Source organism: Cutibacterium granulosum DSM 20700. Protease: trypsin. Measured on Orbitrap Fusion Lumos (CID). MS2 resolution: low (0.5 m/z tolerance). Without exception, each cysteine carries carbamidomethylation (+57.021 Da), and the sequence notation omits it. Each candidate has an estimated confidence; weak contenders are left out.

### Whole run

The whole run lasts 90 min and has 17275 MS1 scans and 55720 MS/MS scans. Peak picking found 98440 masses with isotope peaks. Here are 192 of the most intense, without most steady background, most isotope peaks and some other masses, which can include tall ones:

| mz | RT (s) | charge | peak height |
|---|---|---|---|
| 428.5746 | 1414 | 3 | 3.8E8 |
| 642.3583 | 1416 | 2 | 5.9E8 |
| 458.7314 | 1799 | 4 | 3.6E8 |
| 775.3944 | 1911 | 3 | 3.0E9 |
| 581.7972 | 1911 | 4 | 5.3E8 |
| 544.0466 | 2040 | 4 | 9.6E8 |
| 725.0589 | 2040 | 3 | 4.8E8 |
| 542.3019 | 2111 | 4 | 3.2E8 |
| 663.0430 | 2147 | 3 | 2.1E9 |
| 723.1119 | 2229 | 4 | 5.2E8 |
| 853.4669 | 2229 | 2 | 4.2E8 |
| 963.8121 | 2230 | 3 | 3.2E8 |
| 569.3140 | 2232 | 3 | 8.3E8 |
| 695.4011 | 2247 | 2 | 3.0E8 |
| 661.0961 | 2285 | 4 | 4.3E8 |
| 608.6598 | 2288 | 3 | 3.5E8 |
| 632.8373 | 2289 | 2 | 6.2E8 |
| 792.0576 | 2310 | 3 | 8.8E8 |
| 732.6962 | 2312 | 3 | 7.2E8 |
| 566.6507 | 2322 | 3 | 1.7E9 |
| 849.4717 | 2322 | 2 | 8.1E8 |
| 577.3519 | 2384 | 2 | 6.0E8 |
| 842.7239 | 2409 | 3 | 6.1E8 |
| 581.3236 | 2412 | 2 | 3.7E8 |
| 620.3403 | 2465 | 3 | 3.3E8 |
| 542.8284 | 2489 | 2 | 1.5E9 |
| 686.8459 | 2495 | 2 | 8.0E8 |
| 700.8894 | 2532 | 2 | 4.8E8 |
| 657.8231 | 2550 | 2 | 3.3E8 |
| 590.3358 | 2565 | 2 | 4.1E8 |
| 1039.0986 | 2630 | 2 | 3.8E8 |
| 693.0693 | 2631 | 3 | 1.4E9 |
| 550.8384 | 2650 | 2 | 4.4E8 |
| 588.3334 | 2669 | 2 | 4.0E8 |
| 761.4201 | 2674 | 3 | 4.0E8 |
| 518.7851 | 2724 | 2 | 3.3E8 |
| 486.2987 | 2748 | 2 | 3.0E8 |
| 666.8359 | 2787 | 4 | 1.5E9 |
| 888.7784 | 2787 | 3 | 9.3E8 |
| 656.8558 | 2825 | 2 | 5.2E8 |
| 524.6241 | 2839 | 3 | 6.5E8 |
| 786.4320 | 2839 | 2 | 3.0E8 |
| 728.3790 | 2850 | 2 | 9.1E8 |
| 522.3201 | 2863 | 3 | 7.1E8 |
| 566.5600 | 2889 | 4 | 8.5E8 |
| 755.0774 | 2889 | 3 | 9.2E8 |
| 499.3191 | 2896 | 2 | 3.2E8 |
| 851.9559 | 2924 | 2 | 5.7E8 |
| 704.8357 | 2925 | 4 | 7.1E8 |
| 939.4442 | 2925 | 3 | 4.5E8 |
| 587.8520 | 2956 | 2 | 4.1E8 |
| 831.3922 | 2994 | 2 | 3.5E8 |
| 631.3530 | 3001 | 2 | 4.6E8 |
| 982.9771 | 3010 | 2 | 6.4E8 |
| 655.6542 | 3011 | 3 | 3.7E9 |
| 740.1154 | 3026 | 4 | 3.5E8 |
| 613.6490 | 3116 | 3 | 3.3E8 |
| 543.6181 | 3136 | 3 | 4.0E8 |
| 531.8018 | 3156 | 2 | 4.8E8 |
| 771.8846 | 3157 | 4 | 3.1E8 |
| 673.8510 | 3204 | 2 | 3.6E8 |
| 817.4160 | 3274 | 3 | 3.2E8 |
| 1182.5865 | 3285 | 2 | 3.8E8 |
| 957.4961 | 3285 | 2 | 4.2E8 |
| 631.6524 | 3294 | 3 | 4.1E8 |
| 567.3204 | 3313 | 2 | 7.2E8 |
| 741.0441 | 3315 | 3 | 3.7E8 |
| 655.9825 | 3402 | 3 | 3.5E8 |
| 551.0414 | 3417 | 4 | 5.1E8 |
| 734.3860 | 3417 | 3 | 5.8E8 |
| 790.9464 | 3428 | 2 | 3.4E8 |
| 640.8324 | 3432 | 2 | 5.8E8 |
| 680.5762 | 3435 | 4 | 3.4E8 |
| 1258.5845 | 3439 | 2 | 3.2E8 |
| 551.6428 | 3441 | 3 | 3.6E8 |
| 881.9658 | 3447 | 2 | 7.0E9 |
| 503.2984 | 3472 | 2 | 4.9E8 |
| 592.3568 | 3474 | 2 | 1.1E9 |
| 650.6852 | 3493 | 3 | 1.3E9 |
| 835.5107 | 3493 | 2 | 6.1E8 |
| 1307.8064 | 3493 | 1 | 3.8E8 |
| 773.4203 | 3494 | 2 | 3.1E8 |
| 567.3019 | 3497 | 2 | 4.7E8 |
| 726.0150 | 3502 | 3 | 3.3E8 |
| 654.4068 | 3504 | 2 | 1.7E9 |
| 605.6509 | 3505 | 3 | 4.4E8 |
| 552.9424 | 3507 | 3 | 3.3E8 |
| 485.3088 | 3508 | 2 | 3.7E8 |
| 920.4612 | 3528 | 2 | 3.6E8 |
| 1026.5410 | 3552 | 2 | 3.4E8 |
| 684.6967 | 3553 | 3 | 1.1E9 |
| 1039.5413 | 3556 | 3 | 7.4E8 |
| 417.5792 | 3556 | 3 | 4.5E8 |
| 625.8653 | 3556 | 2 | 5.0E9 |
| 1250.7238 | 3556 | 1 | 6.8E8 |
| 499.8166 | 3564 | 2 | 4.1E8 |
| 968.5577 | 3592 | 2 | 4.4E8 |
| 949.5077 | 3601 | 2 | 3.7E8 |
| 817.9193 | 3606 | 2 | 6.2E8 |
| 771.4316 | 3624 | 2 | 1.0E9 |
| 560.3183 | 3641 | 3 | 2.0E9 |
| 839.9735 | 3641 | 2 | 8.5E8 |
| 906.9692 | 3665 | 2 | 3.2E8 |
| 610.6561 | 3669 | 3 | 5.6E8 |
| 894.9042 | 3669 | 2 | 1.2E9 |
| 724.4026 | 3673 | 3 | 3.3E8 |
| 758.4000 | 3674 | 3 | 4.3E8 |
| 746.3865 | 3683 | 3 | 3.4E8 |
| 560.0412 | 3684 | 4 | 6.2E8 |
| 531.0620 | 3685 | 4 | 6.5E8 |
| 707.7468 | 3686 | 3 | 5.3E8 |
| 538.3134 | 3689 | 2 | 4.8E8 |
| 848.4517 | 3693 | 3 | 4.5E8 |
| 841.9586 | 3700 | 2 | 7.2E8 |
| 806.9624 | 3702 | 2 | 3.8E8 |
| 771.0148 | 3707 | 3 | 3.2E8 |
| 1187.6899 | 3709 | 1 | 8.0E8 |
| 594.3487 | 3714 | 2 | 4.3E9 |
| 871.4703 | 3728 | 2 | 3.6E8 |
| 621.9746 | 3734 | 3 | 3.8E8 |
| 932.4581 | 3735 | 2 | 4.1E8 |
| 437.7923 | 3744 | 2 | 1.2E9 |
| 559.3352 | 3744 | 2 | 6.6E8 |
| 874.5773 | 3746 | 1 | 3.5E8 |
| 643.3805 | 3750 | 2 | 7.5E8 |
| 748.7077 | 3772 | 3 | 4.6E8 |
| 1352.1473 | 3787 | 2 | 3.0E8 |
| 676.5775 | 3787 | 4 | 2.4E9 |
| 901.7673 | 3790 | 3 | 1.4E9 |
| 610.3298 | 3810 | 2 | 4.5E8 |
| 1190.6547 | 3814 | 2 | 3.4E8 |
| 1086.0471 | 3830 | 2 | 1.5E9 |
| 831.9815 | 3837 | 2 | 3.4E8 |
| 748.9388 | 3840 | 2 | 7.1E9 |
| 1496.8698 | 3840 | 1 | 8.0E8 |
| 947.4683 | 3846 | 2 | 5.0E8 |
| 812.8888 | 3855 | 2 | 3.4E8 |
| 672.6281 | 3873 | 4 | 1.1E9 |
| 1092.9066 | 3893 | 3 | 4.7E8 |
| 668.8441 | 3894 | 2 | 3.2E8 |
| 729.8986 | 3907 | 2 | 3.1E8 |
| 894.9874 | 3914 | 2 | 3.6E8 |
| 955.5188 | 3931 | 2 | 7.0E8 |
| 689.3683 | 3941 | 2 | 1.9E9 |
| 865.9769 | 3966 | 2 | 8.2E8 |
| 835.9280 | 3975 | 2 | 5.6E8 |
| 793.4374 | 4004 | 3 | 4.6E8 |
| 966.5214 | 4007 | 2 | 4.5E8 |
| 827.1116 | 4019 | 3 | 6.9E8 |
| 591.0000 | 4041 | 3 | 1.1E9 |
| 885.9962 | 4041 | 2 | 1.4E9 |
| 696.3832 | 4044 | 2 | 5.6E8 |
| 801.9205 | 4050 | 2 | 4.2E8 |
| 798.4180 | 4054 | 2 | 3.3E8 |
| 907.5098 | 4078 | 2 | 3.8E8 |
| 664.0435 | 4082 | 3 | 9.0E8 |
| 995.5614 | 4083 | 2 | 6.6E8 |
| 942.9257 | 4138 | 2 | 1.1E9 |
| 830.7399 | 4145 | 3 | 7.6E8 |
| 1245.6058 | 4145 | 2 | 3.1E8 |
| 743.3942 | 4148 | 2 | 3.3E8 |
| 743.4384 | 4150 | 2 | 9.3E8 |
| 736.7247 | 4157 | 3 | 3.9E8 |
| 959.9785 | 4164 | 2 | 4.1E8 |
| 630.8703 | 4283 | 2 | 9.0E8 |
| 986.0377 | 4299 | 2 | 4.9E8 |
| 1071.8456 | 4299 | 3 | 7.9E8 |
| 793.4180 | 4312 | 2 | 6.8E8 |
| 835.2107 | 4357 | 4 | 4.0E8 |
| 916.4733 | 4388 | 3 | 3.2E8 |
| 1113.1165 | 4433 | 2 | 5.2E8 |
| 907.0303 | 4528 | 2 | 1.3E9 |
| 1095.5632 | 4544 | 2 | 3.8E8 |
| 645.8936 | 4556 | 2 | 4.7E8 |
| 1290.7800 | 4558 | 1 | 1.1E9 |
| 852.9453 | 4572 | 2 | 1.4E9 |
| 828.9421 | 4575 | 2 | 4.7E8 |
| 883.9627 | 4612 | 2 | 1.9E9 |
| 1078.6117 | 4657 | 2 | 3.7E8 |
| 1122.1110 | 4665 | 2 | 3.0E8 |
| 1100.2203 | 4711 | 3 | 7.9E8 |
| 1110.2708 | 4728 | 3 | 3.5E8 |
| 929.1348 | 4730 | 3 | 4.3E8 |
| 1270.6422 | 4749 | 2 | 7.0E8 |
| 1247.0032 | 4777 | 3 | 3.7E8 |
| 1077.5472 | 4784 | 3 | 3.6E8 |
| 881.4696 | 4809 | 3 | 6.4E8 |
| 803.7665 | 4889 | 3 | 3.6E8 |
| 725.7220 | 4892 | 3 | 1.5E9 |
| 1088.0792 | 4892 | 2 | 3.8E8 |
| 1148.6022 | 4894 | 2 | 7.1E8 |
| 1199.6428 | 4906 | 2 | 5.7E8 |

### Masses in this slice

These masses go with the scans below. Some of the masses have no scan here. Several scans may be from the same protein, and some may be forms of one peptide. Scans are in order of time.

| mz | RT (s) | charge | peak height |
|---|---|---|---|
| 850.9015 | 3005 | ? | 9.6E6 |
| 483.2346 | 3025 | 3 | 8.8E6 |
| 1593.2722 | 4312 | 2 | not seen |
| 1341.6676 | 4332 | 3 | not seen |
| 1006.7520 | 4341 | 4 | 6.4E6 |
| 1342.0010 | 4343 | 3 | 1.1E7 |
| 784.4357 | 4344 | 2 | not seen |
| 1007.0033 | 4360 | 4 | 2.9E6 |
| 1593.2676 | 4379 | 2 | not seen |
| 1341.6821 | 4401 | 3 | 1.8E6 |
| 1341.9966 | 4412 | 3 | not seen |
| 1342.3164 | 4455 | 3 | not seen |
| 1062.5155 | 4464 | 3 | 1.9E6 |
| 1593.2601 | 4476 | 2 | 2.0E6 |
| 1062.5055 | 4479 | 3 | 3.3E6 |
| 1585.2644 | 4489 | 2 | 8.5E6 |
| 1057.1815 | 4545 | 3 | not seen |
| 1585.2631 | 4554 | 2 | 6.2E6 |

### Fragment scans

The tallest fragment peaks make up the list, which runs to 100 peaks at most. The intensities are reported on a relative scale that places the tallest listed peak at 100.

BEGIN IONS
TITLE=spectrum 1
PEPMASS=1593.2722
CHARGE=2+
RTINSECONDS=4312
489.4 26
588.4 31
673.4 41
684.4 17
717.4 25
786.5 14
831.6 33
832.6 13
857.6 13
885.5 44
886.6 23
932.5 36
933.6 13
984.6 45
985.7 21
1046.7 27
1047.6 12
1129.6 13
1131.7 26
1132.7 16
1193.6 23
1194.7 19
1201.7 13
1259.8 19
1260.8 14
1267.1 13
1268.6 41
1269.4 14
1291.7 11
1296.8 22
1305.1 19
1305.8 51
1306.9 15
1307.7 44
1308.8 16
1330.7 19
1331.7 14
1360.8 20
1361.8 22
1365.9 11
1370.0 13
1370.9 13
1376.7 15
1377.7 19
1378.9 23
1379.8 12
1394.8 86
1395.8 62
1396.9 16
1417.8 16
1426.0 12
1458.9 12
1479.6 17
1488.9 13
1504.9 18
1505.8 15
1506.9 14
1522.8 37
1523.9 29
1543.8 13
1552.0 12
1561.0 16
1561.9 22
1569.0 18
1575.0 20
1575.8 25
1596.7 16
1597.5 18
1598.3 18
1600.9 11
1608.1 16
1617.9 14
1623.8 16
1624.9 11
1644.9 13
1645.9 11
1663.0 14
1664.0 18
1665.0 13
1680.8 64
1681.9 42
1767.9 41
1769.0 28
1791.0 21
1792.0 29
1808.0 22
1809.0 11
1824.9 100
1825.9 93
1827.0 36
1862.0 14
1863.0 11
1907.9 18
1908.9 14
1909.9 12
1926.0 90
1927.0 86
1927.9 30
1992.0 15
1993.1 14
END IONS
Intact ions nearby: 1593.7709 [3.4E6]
Proposed peptide: LDAEFPLVVFQTGSGTQSNM[+15.9949]NTNEVISNR with an M+1 precursor - strong, 95%
Protein: Fumarate hydratase class II (fumC, A0A9X5LTD8)
Assignments: y(4) (489.4); y(5) (588.4); y(6) (717.4); y(7) (831.6); y(8) (932.5); y(9) (1046.7); y(10) (1193.6); y(11) (1307.7); y(12) (1394.8); y(13) (1522.8); y(14) (1623.8); y(15) (1680.8); y(16) (1767.9); y(17) (1824.9); y(18) (1926.0); y(25)²⁺ (1378.9); b(6) (673.4); b(7) (786.5); b(8) (885.5); b(9) (984.6); b(10) (1131.7); b(11) (1259.8); b(12) (1360.8); b(13) (1417.8); b(14) (1504.9); b(15) (1561.9); b(16) (1663.0); b(17) (1791.0); b(19) (1992.0); y(12)-H2O (1376.7); y(12)-NH3 (1377.7); y(18)-H2O (1907.9); b(16)-H2O (1644.9); a(8) (857.6); y(7)+i (832.6); b(8)+i (886.6); y(8)+i (933.6); b(9)+i (985.7); y(9)+i (1047.6); b(10)+i (1132.7); y(10)+i (1194.7); b(11)+i (1260.8); y(11)+i (1308.8); y(12)+i (1395.8); b(14)+i (1505.8); y(13)+i (1523.9); y(14)+i (1624.9); b(16)+i (1664.0); y(15)+i (1681.9); y(16)+i (1769.0); b(17)+i (1792.0); y(17)+i (1825.9); y(18)+i (1927.0); b(19)+i (1993.1)

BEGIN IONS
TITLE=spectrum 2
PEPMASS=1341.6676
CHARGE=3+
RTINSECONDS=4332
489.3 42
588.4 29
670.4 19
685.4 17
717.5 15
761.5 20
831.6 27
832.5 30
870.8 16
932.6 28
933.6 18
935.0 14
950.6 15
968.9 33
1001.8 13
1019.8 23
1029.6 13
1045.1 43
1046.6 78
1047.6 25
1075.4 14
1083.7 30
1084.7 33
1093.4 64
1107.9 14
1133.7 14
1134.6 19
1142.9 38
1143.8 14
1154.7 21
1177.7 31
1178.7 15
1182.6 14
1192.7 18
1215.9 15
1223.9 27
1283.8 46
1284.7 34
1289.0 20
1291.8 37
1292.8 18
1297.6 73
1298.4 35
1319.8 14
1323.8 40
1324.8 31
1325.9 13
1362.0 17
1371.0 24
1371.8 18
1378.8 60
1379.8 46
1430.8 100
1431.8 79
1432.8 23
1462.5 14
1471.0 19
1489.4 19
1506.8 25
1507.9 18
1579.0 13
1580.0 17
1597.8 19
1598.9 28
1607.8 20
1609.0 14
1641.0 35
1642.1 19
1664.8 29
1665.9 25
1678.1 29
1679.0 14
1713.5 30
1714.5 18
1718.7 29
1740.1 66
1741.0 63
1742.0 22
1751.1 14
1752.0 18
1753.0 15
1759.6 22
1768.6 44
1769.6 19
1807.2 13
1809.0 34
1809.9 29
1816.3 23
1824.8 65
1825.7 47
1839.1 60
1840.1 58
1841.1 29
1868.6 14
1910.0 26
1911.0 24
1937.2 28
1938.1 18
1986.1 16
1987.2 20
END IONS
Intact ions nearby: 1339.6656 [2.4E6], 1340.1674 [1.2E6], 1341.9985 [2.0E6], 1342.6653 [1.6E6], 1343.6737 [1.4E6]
Proposed peptide: AADEVIAGKLDAEFPLVVFQTGSGTQSNMNTNEVISNR - very strong, 99%
Protein: Fumarate hydratase class II (fumC, A0A9X5LTD8)
Assignments: y(4) (489.3); y(5) (588.4); y(6) (717.5); y(7) (831.6); y(8) (932.6); y(9) (1046.6); y(10) (1177.7); y(11) (1291.8); y(12) (1378.8); y(13) (1506.8); y(14) (1607.8); y(15) (1664.8); y(16) (1752.0); y(17) (1809.0); y(18) (1910.0); y(19)²⁺ (1019.8); y(20)²⁺ (1093.4); y(21)²⁺ (1142.9); y(25)²⁺ (1371.0); y(27)²⁺ (1471.0); b(7) (670.4); b(11) (1083.7); b(12) (1154.7); b(13) (1283.8); b(14) (1430.8); b(16) (1641.0); b(17) (1740.1); b(17)²⁺ (870.8); b(18) (1839.1); b(19) (1986.1); b(29)²⁺ (1489.4); b(33)²⁺ (1718.7); b(35)²⁺ (1824.8); y(25)-H2O²⁺ (1362.0); b(10)-H2O (950.6); y(8)+i (933.6); y(9)+i (1047.6); y(10)+i (1178.7); b(13)+i (1284.7); y(11)+i (1292.8); y(12)+i (1379.8); b(14)+i (1431.8); y(13)+i (1507.9); y(14)+i (1609.0); b(16)+i (1642.1); y(15)+i (1665.9); b(17)+i (1741.0); y(16)+i (1753.0); y(17)+i (1809.9); b(18)+i (1840.1); y(18)+i (1911.0); b(19)+i (1987.2)

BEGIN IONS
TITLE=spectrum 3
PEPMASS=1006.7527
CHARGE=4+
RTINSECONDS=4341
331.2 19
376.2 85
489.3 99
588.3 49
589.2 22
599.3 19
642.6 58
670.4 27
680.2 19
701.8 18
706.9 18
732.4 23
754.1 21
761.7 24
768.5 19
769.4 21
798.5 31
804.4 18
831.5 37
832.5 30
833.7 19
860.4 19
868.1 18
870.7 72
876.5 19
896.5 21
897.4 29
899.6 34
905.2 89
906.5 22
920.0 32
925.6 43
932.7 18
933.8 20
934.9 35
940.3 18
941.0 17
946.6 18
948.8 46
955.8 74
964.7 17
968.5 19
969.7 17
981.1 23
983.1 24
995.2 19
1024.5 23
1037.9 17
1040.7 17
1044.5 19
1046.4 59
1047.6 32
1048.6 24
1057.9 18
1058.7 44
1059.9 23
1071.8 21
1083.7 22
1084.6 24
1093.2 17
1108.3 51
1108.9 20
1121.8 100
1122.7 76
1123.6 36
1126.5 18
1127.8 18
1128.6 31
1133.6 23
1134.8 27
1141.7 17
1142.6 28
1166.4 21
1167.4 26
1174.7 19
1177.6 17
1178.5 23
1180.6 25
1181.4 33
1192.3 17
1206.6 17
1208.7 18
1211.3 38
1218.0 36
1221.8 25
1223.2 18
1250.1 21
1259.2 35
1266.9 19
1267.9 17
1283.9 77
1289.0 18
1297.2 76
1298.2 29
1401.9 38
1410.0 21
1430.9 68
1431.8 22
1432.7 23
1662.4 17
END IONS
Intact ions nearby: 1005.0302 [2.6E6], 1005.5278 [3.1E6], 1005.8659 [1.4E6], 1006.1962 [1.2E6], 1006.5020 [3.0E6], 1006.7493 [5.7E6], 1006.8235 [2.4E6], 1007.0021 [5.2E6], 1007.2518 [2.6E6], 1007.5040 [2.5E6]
Proposed peptide: AADEVIAGKLDAEFPLVVFQTGSGTQSNMNTNEVISNR with an M+1 precursor - very strong, 98%
Protein: Fumarate hydratase class II (fumC, A0A9X5LTD8)
Assignments: y(3) (376.2); y(4) (489.3); y(5) (588.3); y(7) (831.5); y(8) (932.7); y(9) (1046.4); y(10) (1177.6); y(13)²⁺ (754.1); y(14)²⁺ (804.4); y(16)²⁺ (876.5); y(17)²⁺ (905.2); y(20)²⁺ (1093.2); y(22)²⁺ (1192.3); y(24)²⁺ (1297.2); b(6) (599.3); b(7) (670.4); b(10) (968.5); b(11) (1083.7); b(13)²⁺ (642.6); b(14) (1430.9); b(17)²⁺ (870.7); b(18)²⁺ (920.0); b(20)²⁺ (1057.9); b(21)²⁺ (1108.3); b(24)²⁺ (1208.7); b(25)²⁺ (1259.2); y(21)²⁺ or y(32)³⁺ (1142.6); y(5)+i (589.2); y(9)+i (1047.6); b(14)+i (1431.8)

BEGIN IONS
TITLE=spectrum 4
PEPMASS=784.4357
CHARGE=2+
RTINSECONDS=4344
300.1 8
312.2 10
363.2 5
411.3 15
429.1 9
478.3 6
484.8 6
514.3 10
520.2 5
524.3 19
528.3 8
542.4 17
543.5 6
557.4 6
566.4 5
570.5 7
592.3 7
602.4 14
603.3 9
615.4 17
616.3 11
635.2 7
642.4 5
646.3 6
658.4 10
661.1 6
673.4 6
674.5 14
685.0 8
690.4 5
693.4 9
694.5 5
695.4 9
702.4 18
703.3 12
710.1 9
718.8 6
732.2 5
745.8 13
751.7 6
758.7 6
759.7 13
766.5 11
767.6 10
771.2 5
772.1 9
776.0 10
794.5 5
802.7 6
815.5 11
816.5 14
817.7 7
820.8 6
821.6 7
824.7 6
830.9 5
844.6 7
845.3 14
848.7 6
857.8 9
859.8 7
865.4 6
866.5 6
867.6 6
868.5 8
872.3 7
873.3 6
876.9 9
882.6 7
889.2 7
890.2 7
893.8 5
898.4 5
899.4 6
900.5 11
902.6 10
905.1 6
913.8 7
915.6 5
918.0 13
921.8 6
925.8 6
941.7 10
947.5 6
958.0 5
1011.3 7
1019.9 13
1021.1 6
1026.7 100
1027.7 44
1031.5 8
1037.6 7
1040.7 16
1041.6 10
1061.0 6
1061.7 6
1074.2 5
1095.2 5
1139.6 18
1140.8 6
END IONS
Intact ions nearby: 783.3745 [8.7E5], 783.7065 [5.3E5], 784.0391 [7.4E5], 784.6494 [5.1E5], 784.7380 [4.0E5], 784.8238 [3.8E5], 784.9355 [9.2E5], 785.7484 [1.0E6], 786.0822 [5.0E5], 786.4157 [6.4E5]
Proposed peptide: ELGELPGDVADLIVK - strong, 90%
Protein: Fumarate hydratase class II (fumC, A0A9X5LTD8)
Assignments: y(6) (658.4); y(10) (1026.7); y(11) (1139.6); b(3) (300.1); b(4) (429.1); b(5) (542.4); b(4)-H2O (411.3); b(5)-H2O (524.3); b(5)+i (543.5); y(10)+i (1027.7); y(11)+i (1140.8)

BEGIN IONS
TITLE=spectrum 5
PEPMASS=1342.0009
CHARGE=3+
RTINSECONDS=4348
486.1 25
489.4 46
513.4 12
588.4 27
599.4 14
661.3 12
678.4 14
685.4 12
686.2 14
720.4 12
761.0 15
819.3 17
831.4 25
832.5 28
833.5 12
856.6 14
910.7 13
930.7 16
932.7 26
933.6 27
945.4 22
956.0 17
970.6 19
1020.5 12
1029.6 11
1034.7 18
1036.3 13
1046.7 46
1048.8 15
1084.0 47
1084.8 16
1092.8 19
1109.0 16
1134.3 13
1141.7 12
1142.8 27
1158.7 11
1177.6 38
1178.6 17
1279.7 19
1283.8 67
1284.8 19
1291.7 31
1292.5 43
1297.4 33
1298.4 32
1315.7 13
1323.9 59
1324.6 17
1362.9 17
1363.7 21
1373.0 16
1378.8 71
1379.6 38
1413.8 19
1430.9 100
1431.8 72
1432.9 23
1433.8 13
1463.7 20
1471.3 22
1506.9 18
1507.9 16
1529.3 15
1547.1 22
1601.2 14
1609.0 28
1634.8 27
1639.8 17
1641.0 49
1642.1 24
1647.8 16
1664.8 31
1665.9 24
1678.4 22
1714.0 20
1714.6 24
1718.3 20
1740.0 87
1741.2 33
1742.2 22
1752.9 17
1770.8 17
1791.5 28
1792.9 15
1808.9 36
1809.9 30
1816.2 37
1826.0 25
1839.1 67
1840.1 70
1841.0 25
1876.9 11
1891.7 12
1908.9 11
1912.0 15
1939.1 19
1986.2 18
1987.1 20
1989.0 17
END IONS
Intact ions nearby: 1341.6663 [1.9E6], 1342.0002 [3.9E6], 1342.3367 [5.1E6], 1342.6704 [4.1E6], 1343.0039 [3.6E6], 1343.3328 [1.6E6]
Proposed peptide: AADEVIAGKLDAEFPLVVFQTGSGTQSNMNTNEVISNR with an M+1 precursor - weak, 50%; alternatively AADEVIAGKLDAEFPLVVFQTGSGTQSN[+0.9840]MNTNEVISNR - very weak, 20%; alternatively AADEVIAGKLDAEFPLVVFQTGSGTQ[+0.9840]SNMNTNEVISNR - very weak, 15%
Protein: Fumarate hydratase class II (fumC, A0A9X5LTD8)
Assignments, assuming the first: y(4) (489.4); y(5) (588.4); y(7) (831.4); y(8) (932.7); y(9) (1046.7); y(10) (1177.6); y(11) (1291.7); y(12) (1378.8); y(13) (1506.9); y(15) (1664.8); y(17) (1808.9); y(21)²⁺ (1142.8); y(24)²⁺ (1297.4); b(6) (599.4); b(13) (1283.8); b(14) (1430.9); b(16) (1641.0); b(17) (1740.0); b(18) (1839.1); b(19) (1986.2); b(33)²⁺ (1718.3); y(9)-NH3 (1029.6); y(15)-NH3 (1647.8); b(14)-NH3 (1413.8); b(20)-H2O²⁺ (1048.8); y(10)+i (1178.6); b(13)+i (1284.8); y(12)+i (1379.6); b(14)+i (1431.8); y(13)+i (1507.9); b(16)+i (1642.1); y(15)+i (1665.9); y(17)+i (1809.9); b(18)+i (1840.1); b(19)+i (1987.1)

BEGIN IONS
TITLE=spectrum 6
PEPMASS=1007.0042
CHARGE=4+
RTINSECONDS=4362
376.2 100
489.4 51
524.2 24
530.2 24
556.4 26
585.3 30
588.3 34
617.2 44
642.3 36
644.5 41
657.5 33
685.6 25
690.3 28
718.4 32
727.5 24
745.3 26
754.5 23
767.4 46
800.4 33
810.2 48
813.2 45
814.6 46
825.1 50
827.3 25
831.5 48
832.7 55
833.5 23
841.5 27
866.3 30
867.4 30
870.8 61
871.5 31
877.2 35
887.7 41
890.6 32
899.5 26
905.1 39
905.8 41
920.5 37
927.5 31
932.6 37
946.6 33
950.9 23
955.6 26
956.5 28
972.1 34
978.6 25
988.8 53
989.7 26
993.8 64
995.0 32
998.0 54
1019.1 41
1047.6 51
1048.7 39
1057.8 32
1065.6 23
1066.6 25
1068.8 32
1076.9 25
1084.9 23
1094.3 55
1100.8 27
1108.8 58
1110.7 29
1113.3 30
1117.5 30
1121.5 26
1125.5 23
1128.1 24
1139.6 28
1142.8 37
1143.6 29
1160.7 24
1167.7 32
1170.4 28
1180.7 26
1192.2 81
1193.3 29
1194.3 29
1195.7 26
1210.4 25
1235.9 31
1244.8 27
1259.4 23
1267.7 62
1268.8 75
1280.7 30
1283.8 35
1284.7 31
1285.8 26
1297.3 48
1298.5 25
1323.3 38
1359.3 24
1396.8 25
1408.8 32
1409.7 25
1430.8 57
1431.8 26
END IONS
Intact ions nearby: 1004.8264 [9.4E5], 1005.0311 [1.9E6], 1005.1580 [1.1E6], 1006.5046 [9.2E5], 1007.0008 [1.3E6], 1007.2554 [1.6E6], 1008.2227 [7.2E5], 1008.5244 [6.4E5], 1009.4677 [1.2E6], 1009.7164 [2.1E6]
Proposed peptide: AADEVIAGKLDAEFPLVVFQTGSGTQSNMN[+0.9840]TNEVISNR with an M+1 precursor - weak, 40%; alternatively AADEVIAGKLDAEFPLVVFQTGSGTQSNMNTNEVISNR with an M+2 precursor - weak, 40%
Deamidation and a 13C precursor both add about 1 Da.
Protein: Fumarate hydratase class II (fumC, A0A9X5LTD8)
Assignments, assuming the first: y(3) (376.2); y(4) (489.4); y(5) (588.3); y(7) (831.5); y(8) (932.6); y(9) (1047.6); y(9)²⁺ (524.2); y(12)²⁺ (690.3); y(13)²⁺ (754.5); b(8) (727.5); b(13) (1283.8); b(14) (1430.8); b(17)²⁺ (870.8); b(19)²⁺ (993.8); b(20)²⁺ (1057.8); b(25)²⁺ (1259.4); b(26)²⁺ (1323.3); y(10)-H2O (1160.7); b(11)-H2O (1065.6); b(11)-NH3 (1066.6); y(32)³⁺ or y(21)²⁺ (1142.8); y(9)+i (1048.7); b(13)+i (1284.7); b(14)+i (1431.8)

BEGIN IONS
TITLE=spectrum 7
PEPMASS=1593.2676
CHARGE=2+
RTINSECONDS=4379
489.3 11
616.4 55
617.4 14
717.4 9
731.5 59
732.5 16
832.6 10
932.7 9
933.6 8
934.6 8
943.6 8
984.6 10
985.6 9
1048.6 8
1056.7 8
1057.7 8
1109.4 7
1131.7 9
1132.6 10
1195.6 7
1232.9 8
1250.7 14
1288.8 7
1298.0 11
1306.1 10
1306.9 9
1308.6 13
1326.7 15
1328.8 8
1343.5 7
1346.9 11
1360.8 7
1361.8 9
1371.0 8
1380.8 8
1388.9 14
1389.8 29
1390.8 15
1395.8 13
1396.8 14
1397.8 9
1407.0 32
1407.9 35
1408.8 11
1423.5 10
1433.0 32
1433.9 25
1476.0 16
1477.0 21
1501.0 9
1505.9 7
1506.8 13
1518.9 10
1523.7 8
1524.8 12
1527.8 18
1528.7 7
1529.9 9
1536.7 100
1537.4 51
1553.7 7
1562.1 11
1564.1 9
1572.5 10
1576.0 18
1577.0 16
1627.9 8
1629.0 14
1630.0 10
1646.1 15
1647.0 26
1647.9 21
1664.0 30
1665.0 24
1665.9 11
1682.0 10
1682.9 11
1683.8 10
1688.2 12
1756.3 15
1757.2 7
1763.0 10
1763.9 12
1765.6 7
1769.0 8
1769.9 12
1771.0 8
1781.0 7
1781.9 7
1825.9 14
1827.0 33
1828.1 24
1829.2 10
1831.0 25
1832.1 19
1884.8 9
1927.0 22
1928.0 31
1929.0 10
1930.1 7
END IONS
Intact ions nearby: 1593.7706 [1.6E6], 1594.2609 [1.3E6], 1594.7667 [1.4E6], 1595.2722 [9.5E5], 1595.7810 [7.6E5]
Proposed peptide: LDAEFPLVVFQTGSGTQSNM[+15.9949]NTN[+0.9840]EVISNR - weak, 60%; alternatively LDAEFPLVVFQTGSGTQSNM[+15.9949]N[+0.9840]TNEVISNR - very weak, 15%; alternatively LDAEFPLVVFQTGSGTQSN[+0.9840]M[+15.9949]NTNEVISNR - very weak, 15%
Too few site-determining ions to place the modification firmly.
Protein: Fumarate hydratase class II (fumC, A0A9X5LTD8)
Assignments, assuming the first: y(4) (489.3); y(6) (717.4); y(11) (1308.6); y(12) (1395.8); y(13) (1523.7); y(15) (1682.0); y(17) (1825.9); y(18) (1927.0); y(28)²⁺ (1536.7); b(9) (984.6); b(10) (1131.7); b(12) (1360.8); b(12)-NH3 (1343.5); a(13) (1389.8); y(7) or y(15)-H2O²⁺ (832.6); y(15)+i (1682.9); y(18)+i (1928.0)

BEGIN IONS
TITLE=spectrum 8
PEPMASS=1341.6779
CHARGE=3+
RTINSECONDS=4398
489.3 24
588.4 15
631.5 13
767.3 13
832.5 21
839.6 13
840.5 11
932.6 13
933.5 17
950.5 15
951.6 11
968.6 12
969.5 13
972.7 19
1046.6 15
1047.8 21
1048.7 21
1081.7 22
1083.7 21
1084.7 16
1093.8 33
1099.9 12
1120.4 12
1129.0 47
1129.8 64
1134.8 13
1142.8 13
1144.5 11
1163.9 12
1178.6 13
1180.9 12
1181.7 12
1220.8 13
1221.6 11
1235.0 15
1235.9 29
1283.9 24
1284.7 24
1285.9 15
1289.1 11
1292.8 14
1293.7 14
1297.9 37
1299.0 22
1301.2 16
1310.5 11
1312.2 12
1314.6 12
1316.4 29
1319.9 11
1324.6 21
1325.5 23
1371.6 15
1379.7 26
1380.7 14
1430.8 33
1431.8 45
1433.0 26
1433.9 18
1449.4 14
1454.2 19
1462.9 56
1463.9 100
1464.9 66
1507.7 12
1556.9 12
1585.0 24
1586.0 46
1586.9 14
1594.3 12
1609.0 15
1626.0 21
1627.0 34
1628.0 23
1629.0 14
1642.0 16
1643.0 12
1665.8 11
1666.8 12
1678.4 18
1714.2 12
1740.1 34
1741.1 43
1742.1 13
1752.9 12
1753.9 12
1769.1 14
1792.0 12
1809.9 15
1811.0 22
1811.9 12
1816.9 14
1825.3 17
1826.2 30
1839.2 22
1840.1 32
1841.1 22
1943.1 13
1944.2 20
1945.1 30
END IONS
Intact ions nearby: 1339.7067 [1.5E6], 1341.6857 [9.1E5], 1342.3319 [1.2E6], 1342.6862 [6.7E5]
Same precursor as scan 2. Recurring here: that scan's b(14), b(17), b(18), y(4), y(5), y(8), y(9) and y(21)²⁺.
Proposed peptide: AADEVIAGKLDAEFPLVVFQTGSGTQSNMNTNEVISNR - strong, 90%
Protein: Fumarate hydratase class II (fumC, A0A9X5LTD8)
Assignments: y(4) (489.3); y(5) (588.4); y(8) (932.6); y(9) (1046.6); y(21)²⁺ (1142.8); y(29)²⁺ (1585.0); b(10) (968.6); b(11) (1083.7); b(13) (1283.9); b(14) (1430.8); b(17) (1740.1); b(18) (1839.2); b(11)+i (1084.7); b(13)+i (1284.7); b(17)+i (1741.1)

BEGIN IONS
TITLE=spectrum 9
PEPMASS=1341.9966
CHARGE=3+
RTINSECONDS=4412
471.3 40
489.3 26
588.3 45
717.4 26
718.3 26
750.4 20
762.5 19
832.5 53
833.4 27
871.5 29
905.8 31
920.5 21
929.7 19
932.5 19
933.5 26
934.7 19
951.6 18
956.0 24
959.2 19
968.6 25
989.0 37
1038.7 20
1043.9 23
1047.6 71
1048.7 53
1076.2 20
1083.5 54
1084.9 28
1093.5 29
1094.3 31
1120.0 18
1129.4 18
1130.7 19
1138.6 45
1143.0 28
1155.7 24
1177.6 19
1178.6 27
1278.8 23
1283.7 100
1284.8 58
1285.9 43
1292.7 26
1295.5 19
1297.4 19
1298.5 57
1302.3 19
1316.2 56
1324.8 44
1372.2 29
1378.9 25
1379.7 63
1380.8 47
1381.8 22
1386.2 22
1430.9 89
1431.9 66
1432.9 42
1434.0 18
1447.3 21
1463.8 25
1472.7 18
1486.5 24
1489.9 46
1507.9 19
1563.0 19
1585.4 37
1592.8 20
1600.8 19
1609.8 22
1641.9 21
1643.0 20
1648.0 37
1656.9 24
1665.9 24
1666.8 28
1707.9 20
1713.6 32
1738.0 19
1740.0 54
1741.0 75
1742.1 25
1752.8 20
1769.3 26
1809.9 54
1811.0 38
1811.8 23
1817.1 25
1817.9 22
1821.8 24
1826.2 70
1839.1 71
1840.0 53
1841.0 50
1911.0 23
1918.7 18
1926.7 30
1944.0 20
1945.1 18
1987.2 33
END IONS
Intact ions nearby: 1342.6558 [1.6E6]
Compared with scan 8, the neutral mass is about 0.96 Da heavier. The peaks in common include that scan's b(11), b(13), b(14), b(17), b(18), y(4), y(5) and y(29)²⁺.
Proposed peptide: AADEVIAGKLDAEFPLVVFQTGSGTQSNMNTN[+0.9840]EVISNR - moderate, 80%; alternatively AADEVIAGKLDAEFPLVVFQTGSGTQSNMN[+0.9840]TNEVISNR - very weak, 10%
Too few site-determining ions to place the modification firmly.
Protein: Fumarate hydratase class II (fumC, A0A9X5LTD8)
Assignments, assuming the first: y(4) (489.3); y(5) (588.3); y(6) (717.4); y(7) (832.5); y(8) (933.5); y(9) (1047.6); y(10) (1178.6); y(11) (1292.7); y(12) (1379.7); y(13) (1507.9); y(15) (1665.9); y(16) (1752.8); y(17) (1809.9); y(17)²⁺ (905.8); y(18) (1911.0); y(18)²⁺ (956.0); y(20)²⁺ (1093.5); y(29)²⁺ (1585.4); y(32)²⁺ (1713.6); b(10) (968.6); b(11) (1083.5); b(13) (1283.7); b(14) (1430.9); b(17) (1740.0); b(18) (1839.1); b(10)-NH3 (951.6); y(21)²⁺ or y(32)³⁺ (1143.0); y(7)+i (833.4); y(8)+i (934.7); y(9)+i (1048.7); b(13)+i (1284.8); y(12)+i (1380.8); b(14)+i (1431.9); y(15)+i (1666.8); y(17)+i (1811.0); b(18)+i (1840.0)

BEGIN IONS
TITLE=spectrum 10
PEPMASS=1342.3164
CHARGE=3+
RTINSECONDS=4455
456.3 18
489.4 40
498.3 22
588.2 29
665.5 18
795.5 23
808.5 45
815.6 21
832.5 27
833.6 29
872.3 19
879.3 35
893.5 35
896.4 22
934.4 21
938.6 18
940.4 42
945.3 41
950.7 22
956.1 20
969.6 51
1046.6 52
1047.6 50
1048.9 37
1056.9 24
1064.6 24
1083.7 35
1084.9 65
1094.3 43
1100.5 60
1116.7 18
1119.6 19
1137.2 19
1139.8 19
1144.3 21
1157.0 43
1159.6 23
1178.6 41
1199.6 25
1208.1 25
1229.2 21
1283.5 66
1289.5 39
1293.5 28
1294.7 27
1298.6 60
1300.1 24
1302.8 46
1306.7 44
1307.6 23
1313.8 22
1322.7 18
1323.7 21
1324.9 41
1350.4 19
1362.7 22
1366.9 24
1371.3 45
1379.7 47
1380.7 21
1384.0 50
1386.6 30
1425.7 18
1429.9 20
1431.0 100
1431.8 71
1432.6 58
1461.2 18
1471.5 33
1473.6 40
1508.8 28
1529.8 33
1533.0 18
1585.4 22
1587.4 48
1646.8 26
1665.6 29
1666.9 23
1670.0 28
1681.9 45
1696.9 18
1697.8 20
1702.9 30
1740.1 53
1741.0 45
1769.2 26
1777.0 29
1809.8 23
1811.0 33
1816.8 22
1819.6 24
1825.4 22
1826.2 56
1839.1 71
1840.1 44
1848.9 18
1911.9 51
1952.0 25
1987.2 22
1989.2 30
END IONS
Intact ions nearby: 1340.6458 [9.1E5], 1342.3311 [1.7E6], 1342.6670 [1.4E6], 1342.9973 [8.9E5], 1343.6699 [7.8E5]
Relative to scan 8, this peptide measures about 1.92 Da heavier. Recurring here: that scan's b(11), b(13), b(14), b(17), b(18), y(4) and y(5).
Proposed peptide: AADEVIAGKLDAEFPLVVFQTGSGTQSN[+0.9840]MNTN[+0.9840]EVISNR - moderate, 65%; alternatively AADEVIAGKLDAEFPLVVFQTGSGTQ[+0.9840]SNMNTN[+0.9840]EVISNR - very weak, 15%; alternatively AADEVIAGKLDAEFPLVVFQTGSGTQSN[+0.9840]MN[+0.9840]TNEVISNR - very weak, 5%; alternatively AADEVIAGKLDAEFPLVVFQ[+0.9840]TGSGTQSNMNTN[+0.9840]EVISNR - very weak, 5%
Too few site-determining ions to place the modification firmly.
Protein: Fumarate hydratase class II (fumC, A0A9X5LTD8)
Assignments, assuming the first: y(4) (489.4); y(5) (588.2); y(7) (832.5); y(10) (1178.6); y(11) (1293.5); y(13) (1508.8); y(15) (1666.9); y(17) (1811.0); y(18) (1911.9); y(20)²⁺ (1094.3); y(24)²⁺ (1298.6); y(30)³⁺ (1100.5); y(31)³⁺ (1119.6); b(11) (1083.7); b(13) (1283.5); b(14) (1431.0); b(17) (1740.1); b(18) (1839.1); b(26)²⁺ (1323.7); b(27)²⁺ (1366.9); b(34)²⁺ (1769.2); b(35)²⁺ (1825.4); b(10)-H2O (950.7); y(12)-H2O or y(25)-H2O²⁺ (1362.7); y(11)+i (1294.7); b(17)+i (1741.0); b(18)+i (1840.1)

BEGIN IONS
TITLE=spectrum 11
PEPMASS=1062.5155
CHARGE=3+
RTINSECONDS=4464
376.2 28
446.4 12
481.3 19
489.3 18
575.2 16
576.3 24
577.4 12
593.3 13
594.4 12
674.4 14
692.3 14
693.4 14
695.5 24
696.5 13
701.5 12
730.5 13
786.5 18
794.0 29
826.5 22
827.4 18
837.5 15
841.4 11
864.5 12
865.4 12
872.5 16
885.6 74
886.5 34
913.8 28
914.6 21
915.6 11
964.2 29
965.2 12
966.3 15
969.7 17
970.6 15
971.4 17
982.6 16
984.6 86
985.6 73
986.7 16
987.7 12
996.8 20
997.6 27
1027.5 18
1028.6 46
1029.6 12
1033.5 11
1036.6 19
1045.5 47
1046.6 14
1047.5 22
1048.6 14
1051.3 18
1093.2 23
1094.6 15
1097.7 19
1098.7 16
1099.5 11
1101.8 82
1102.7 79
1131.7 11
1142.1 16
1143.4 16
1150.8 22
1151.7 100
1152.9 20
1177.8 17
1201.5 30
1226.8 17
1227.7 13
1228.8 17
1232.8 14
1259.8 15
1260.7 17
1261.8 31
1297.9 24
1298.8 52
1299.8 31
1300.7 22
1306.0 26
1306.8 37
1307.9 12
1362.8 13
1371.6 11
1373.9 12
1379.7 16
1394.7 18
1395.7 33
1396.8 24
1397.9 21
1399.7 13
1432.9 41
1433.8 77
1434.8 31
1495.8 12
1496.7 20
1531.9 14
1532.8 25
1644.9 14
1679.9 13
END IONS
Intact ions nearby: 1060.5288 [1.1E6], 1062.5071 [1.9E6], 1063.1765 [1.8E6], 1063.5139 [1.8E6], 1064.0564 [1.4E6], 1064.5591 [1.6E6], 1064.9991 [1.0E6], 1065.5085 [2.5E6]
Proposed peptide: LDAEFPLVVFQTGSGTQ[+0.9840]SNM[+15.9949]NTNEVISNR - weak, 45%; alternatively LDAEFPLVVFQTGSGTQSNM[+15.9949]NTNEVISNR with an M+1 precursor - very weak, 25%; alternatively LDAEFPLVVFQTGSGTQSN[+0.9840]M[+15.9949]NTNEVISNR - very weak, 10%; alternatively LDAEFPLVVFQTGSGTQSNM[+15.9949]N[+0.9840]TNEVISNR - very weak, 5%
Protein: Fumarate hydratase class II (fumC, A0A9X5LTD8)
Assignments, assuming the first: y(3) (376.2); y(4) (489.3); y(12) (1394.7); y(15)²⁺ (841.4); y(17)²⁺ (913.8); y(18)²⁺ (964.2); y(20)²⁺ (1101.8); y(24)²⁺ (1306.0); b(5) (576.3); b(7) (786.5); b(8) (885.6); b(9) (984.6); b(10) (1131.7); b(11) (1259.8); b(13)-H2O (1399.7); b(5)+i (577.4); b(8)+i (886.5)

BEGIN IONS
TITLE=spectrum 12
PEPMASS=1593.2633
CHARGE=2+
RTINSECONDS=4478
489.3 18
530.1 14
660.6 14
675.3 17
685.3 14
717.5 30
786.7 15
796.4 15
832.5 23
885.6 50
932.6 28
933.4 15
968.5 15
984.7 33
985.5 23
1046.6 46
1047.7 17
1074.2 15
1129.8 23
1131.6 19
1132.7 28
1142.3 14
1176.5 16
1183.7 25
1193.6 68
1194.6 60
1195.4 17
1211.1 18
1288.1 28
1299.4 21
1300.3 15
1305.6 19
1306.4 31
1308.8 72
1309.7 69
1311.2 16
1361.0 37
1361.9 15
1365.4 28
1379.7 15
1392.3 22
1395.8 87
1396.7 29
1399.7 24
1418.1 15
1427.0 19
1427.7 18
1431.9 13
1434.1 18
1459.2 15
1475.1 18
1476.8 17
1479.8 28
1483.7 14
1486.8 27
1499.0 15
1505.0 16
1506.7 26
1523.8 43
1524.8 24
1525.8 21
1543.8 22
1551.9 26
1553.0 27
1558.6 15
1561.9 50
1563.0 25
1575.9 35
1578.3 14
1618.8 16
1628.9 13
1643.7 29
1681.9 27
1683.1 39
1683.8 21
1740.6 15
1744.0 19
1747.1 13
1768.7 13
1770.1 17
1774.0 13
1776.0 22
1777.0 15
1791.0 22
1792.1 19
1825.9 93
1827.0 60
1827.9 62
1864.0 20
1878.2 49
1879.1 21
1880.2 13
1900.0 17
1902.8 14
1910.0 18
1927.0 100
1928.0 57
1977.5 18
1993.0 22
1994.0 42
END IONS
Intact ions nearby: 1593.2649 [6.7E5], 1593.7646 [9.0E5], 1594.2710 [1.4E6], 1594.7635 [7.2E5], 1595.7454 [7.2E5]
Proposed peptide: LDAEFPLVVFQTGSGTQSNM[+15.9949]NTN[+0.9840]EVISNR - weak, 50%; alternatively LDAEFPLVVFQTGSGTQSN[+0.9840]M[+15.9949]NTNEVISNR - very weak, 35%; alternatively LDAEFPLVVFQTGSGTQSNM[+15.9949]N[+0.9840]TNEVISNR - very weak, 5%; alternatively LDAEFPLVVFQTGSGTQSNM[+15.9949]NTNEVISN[+0.9840]R - very weak, 5%
Too few site-determining ions to place the modification firmly.
Protein: Fumarate hydratase class II (fumC, A0A9X5LTD8)
Assignments, assuming the first: y(4) (489.3); y(6) (717.5); y(7) (832.5); y(9) (1047.7); y(11) (1308.8); y(12) (1395.8); y(13) (1523.8); y(15) (1681.9); y(17) (1825.9); y(18) (1927.0); b(7) (786.7); b(8) (885.6); b(9) (984.7); b(10) (1131.6); b(12) (1361.0); b(14) (1505.0); b(15) (1561.9); b(17) (1791.0); b(18) (1878.2); b(14)-H2O (1486.8); b(17)-NH3 (1774.0); b(9)+i (985.5); y(11)+i (1309.7); b(12)+i (1361.9); y(12)+i (1396.7); y(13)+i (1524.8); b(15)+i (1563.0); b(17)+i (1792.1); y(17)+i (1827.0); b(18)+i (1879.1); y(18)+i (1928.0)

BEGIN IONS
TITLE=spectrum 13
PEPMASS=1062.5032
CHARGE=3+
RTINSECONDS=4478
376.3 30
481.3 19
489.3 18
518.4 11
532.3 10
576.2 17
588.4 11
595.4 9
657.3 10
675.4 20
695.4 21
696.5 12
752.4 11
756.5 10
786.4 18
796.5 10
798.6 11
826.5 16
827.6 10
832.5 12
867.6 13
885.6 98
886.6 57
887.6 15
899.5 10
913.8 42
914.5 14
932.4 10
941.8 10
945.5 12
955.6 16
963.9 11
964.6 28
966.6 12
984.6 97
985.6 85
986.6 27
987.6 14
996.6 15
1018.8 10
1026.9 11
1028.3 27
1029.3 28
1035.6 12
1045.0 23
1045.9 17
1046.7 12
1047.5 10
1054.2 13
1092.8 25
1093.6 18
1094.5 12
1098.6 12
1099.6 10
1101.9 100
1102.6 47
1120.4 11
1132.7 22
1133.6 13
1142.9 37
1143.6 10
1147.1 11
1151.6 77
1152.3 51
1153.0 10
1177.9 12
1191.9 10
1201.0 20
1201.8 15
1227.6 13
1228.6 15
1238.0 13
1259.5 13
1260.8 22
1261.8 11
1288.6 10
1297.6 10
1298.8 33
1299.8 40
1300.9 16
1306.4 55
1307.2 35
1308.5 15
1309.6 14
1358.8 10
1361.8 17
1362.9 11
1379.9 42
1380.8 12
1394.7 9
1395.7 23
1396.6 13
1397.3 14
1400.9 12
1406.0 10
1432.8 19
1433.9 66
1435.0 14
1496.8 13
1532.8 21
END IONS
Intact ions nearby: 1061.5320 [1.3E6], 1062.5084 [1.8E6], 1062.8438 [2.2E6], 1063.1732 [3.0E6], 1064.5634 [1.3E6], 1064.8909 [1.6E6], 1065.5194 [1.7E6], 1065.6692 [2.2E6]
Proposed peptide: LDAEFPLVVFQTGSGTQSNM[+15.9949]N[+0.9840]TNEVISNR - weak, 45%; alternatively LDAEFPLVVFQTGSGTQSN[+0.9840]M[+15.9949]NTNEVISNR - very weak, 30%; alternatively LDAEFPLVVFQTGSGTQSNM[+15.9949]NTN[+0.9840]EVISNR - very weak, 10%; alternatively LDAEFPLVVFQTGSGTQ[+0.9840]SNM[+15.9949]NTNEVISNR - very weak, 5%
Too few site-determining ions to place the modification firmly.
Protein: Fumarate hydratase class II (fumC, A0A9X5LTD8)
Assignments, assuming the first: y(3) (376.3); y(4) (489.3); y(5) (588.4); y(8) (932.4); y(11) (1308.5); y(12) (1395.7); y(17)²⁺ (913.8); y(18)²⁺ (963.9); y(19)²⁺ (1028.3); y(20)²⁺ (1101.9); y(22)²⁺ (1201.0); b(5) (576.2); b(7) (786.4); b(8) (885.6); b(9) (984.6); b(19)²⁺ (996.6); b(24)²⁺ (1299.8); b(26)²⁺ (1406.0); y(8)-H2O (914.5); b(8)-H2O (867.6); b(9)-H2O (966.6); b(8)+i (886.6); y(11)+i (1309.6); y(12)+i (1396.6)

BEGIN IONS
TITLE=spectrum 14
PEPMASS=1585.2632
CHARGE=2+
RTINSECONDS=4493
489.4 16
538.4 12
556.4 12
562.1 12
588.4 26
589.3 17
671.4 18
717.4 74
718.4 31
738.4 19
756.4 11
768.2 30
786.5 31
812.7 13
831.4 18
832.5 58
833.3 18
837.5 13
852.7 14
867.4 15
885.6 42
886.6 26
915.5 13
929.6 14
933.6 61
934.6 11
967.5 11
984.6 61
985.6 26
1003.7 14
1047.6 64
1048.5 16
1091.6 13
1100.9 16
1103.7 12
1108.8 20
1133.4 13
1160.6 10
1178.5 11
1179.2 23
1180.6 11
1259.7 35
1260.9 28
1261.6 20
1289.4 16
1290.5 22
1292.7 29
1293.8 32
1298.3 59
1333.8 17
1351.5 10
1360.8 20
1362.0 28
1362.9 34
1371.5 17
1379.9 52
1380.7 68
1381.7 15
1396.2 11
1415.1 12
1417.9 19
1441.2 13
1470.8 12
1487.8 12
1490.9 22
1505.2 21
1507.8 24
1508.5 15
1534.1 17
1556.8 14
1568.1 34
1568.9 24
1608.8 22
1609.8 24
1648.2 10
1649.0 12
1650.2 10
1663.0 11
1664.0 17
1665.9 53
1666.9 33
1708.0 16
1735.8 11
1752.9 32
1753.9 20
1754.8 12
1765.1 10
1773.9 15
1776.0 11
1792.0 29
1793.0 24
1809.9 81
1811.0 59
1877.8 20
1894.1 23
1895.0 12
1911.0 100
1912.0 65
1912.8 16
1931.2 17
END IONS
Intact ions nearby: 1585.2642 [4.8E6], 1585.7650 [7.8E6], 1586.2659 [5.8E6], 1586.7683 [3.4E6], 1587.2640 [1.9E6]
Relative to scan 2, this peptide measures about 853.47 Da lighter. The peaks in common include that scan's y(4), y(5), y(6) and y(25)²⁺.
Proposed peptide: LDAEFPLVVFQTGSGTQSNMNTN[+0.9840]EVISNR - moderate, 65%; alternatively LDAEFPLVVFQTGSGTQSNMNTNEVISN[+0.9840]R - very weak, 25%
Too few site-determining ions to place the modification firmly.
Protein: Fumarate hydratase class II (fumC, A0A9X5LTD8)
Assignments, assuming the first: y(4) (489.4); y(5) (588.4); y(6) (717.4); y(7) (832.5); y(8) (933.6); y(9) (1047.6); y(11) (1292.7); y(12) (1379.9); y(13) (1507.8); y(14) (1608.8); y(15) (1665.9); y(16) (1752.9); y(17) (1809.9); y(18) (1911.0); y(25)²⁺ (1371.5); b(7) (786.5); b(8) (885.6); b(9) (984.6); b(11) (1259.7); b(12) (1360.8); b(13) (1417.9); b(16) (1663.0); y(8)-H2O (915.5); y(10)-H2O (1160.6); y(16)-NH3 (1735.8); b(14)-NH3 (1487.8); b(17)-NH3 (1773.9); a(10) (1103.7); y(6)+i (718.4); y(7)+i (833.3); b(8)+i (886.6); y(8)+i (934.6); b(9)+i (985.6); y(9)+i (1048.5); b(11)+i (1260.9); y(14)+i (1609.8); y(15)+i (1666.9); y(16)+i (1753.9); y(17)+i (1811.0); y(18)+i (1912.0)

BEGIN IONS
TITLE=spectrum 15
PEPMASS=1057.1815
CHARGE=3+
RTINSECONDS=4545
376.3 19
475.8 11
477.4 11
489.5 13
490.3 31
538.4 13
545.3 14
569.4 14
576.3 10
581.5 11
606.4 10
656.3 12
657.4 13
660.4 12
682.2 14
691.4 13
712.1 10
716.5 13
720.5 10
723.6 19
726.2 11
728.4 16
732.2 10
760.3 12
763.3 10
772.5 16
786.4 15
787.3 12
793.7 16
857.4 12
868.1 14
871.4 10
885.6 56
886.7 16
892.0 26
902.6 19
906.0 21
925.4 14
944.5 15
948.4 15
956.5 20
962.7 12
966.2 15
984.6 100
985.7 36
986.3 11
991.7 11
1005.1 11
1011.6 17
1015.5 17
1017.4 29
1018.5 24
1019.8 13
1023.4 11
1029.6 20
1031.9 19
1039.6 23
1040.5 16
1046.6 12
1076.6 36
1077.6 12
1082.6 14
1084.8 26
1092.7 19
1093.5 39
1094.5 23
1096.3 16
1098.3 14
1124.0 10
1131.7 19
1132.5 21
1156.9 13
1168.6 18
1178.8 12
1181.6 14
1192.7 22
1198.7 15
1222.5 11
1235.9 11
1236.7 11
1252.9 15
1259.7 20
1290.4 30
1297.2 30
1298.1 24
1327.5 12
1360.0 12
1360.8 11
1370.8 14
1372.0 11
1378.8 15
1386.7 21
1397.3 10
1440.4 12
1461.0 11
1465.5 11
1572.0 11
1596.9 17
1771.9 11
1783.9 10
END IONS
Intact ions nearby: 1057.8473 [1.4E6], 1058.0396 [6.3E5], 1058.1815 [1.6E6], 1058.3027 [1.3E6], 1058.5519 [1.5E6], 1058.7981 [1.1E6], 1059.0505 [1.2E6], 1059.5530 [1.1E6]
Proposed peptide: LDAEFPLVVFQTGSGTQSNMNTNEVISNR with an M+1 precursor - weak, 60%; alternatively LDAEFPLVVFQTGSGTQ[+0.9840]SNMNTNEVISNR - very weak, 15%
Protein: Fumarate hydratase class II (fumC, A0A9X5LTD8), if the peptide is right
Assignments, assuming the first: y(3) (376.3); y(4) (489.5); y(9) (1046.6); y(12) (1378.8); y(19)²⁺ (1019.8); y(20)²⁺ (1093.5); y(24)²⁺ (1297.2); y(25)²⁺ (1370.8); b(8) (885.6); b(9) (984.6); b(10) (1131.7); b(26)²⁺ (1397.3); y(9)-NH3 (1029.6); b(8)+i (886.7); b(9)+i (985.7)

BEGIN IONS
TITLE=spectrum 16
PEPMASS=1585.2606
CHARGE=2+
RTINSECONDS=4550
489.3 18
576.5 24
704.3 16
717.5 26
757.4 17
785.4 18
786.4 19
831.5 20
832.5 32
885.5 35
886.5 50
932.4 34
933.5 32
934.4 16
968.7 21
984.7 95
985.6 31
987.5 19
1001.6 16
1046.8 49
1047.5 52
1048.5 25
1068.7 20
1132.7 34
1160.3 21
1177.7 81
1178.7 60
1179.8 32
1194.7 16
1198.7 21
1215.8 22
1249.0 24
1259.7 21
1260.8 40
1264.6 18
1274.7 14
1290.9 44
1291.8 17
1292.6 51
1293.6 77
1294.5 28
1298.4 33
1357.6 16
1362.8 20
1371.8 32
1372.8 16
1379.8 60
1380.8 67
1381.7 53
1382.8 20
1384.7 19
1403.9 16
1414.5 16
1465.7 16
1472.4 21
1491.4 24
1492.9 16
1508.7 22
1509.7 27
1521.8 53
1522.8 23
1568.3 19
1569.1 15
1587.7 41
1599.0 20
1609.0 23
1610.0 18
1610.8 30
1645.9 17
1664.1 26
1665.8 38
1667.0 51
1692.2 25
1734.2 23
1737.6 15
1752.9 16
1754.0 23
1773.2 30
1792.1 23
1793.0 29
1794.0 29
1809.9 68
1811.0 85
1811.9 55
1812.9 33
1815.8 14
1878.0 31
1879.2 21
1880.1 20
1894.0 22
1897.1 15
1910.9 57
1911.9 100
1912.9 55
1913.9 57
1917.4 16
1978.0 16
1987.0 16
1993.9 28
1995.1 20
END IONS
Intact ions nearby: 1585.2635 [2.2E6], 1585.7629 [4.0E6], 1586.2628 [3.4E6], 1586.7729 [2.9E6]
Proposed peptide: LDAEFPLVVFQTGSGTQSNMN[+0.9840]TNEVISNR - weak, 40%; alternatively LDAEFPLVVFQTGSGTQSNMNTN[+0.9840]EVISNR - very weak, 30%; alternatively LDAEFPLVVFQTGSGTQSN[+0.9840]MNTNEVISNR - very weak, 20%
Too few site-determining ions to place the modification firmly.
Protein: Fumarate hydratase class II (fumC, A0A9X5LTD8)
Assignments, assuming the first: y(4) (489.3); y(6) (717.5); y(7) (831.5); y(8) (932.4); y(9) (1047.5); y(11) (1292.6); y(12) (1379.8); y(15) (1665.8); y(16) (1752.9); y(17) (1809.9); y(18) (1910.9); b(5) (576.5); b(7) (786.4); b(8) (885.5); b(9) (984.7); b(11) (1259.7); b(18) (1878.0); y(11)-H2O (1274.7); b(16)-NH3 (1645.9); b(9)+i (985.6); y(9)+i (1048.5); y(17)+i (1811.0); b(18)+i (1879.2)

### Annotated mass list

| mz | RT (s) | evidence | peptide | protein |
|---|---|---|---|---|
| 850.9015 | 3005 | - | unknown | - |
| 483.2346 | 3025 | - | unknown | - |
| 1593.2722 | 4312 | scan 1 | LDAEFPLVVFQTGSGTQSNM[+15.9949]NTNEVISNR with an M+1 precursor | fumC |
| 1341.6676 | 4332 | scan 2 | AADEVIAGKLDAEFPLVVFQTGSGTQSNMNTNEVISNR | fumC |
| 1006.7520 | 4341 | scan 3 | AADEVIAGKLDAEFPLVVFQTGSGTQSNMNTNEVISNR with an M+1 precursor | fumC |
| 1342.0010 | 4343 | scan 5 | AADEVIAGKLDAEFPLVVFQTGSGTQSNMNTNEVISNR with an M+1 precursor (modification uncertain) | fumC |
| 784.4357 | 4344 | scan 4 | ELGELPGDVADLIVK | fumC |
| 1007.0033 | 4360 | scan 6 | AADEVIAGKLDAEFPLVVFQTGSGTQSNMN[+0.9840]TNEVISNR with an M+1 precursor (uncertain) | fumC |
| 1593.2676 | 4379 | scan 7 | LDAEFPLVVFQTGSGTQSNM[+15.9949]NTN[+0.9840]EVISNR (site uncertain) | fumC |
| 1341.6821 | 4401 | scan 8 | AADEVIAGKLDAEFPLVVFQTGSGTQSNMNTNEVISNR | fumC |
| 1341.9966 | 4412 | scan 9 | AADEVIAGKLDAEFPLVVFQTGSGTQSNMNTN[+0.9840]EVISNR (site uncertain) | fumC |
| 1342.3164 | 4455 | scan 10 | AADEVIAGKLDAEFPLVVFQTGSGTQSN[+0.9840]MNTN[+0.9840]EVISNR (site uncertain) | fumC |
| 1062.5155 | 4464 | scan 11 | LDAEFPLVVFQTGSGTQ[+0.9840]SNM[+15.9949]NTNEVISNR (modification uncertain) | fumC |
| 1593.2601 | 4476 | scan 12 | LDAEFPLVVFQTGSGTQSNM[+15.9949]NTN[+0.9840]EVISNR (site uncertain) | fumC |
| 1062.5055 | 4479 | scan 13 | LDAEFPLVVFQTGSGTQSNM[+15.9949]N[+0.9840]TNEVISNR (site uncertain) | fumC |
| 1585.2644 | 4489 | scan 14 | LDAEFPLVVFQTGSGTQSNMNTN[+0.9840]EVISNR (site uncertain) | fumC |
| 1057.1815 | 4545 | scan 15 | LDAEFPLVVFQTGSGTQSNMNTNEVISNR with an M+1 precursor (uncertain) | fumC, if the peptide is right |
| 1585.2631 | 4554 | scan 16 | LDAEFPLVVFQTGSGTQSNMN[+0.9840]TNEVISNR (site uncertain) | fumC |

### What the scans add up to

- Scans 1, 2, 3, 4, 5, 6, 7, 8, 9, 10, 11, 12, 13, 14 and 16: 3 peptides of Fumarate hydratase class II (fumC, A0A9X5LTD8). These scans cover residues 63-115 of its 469 residues. Scan 15 may belong here too.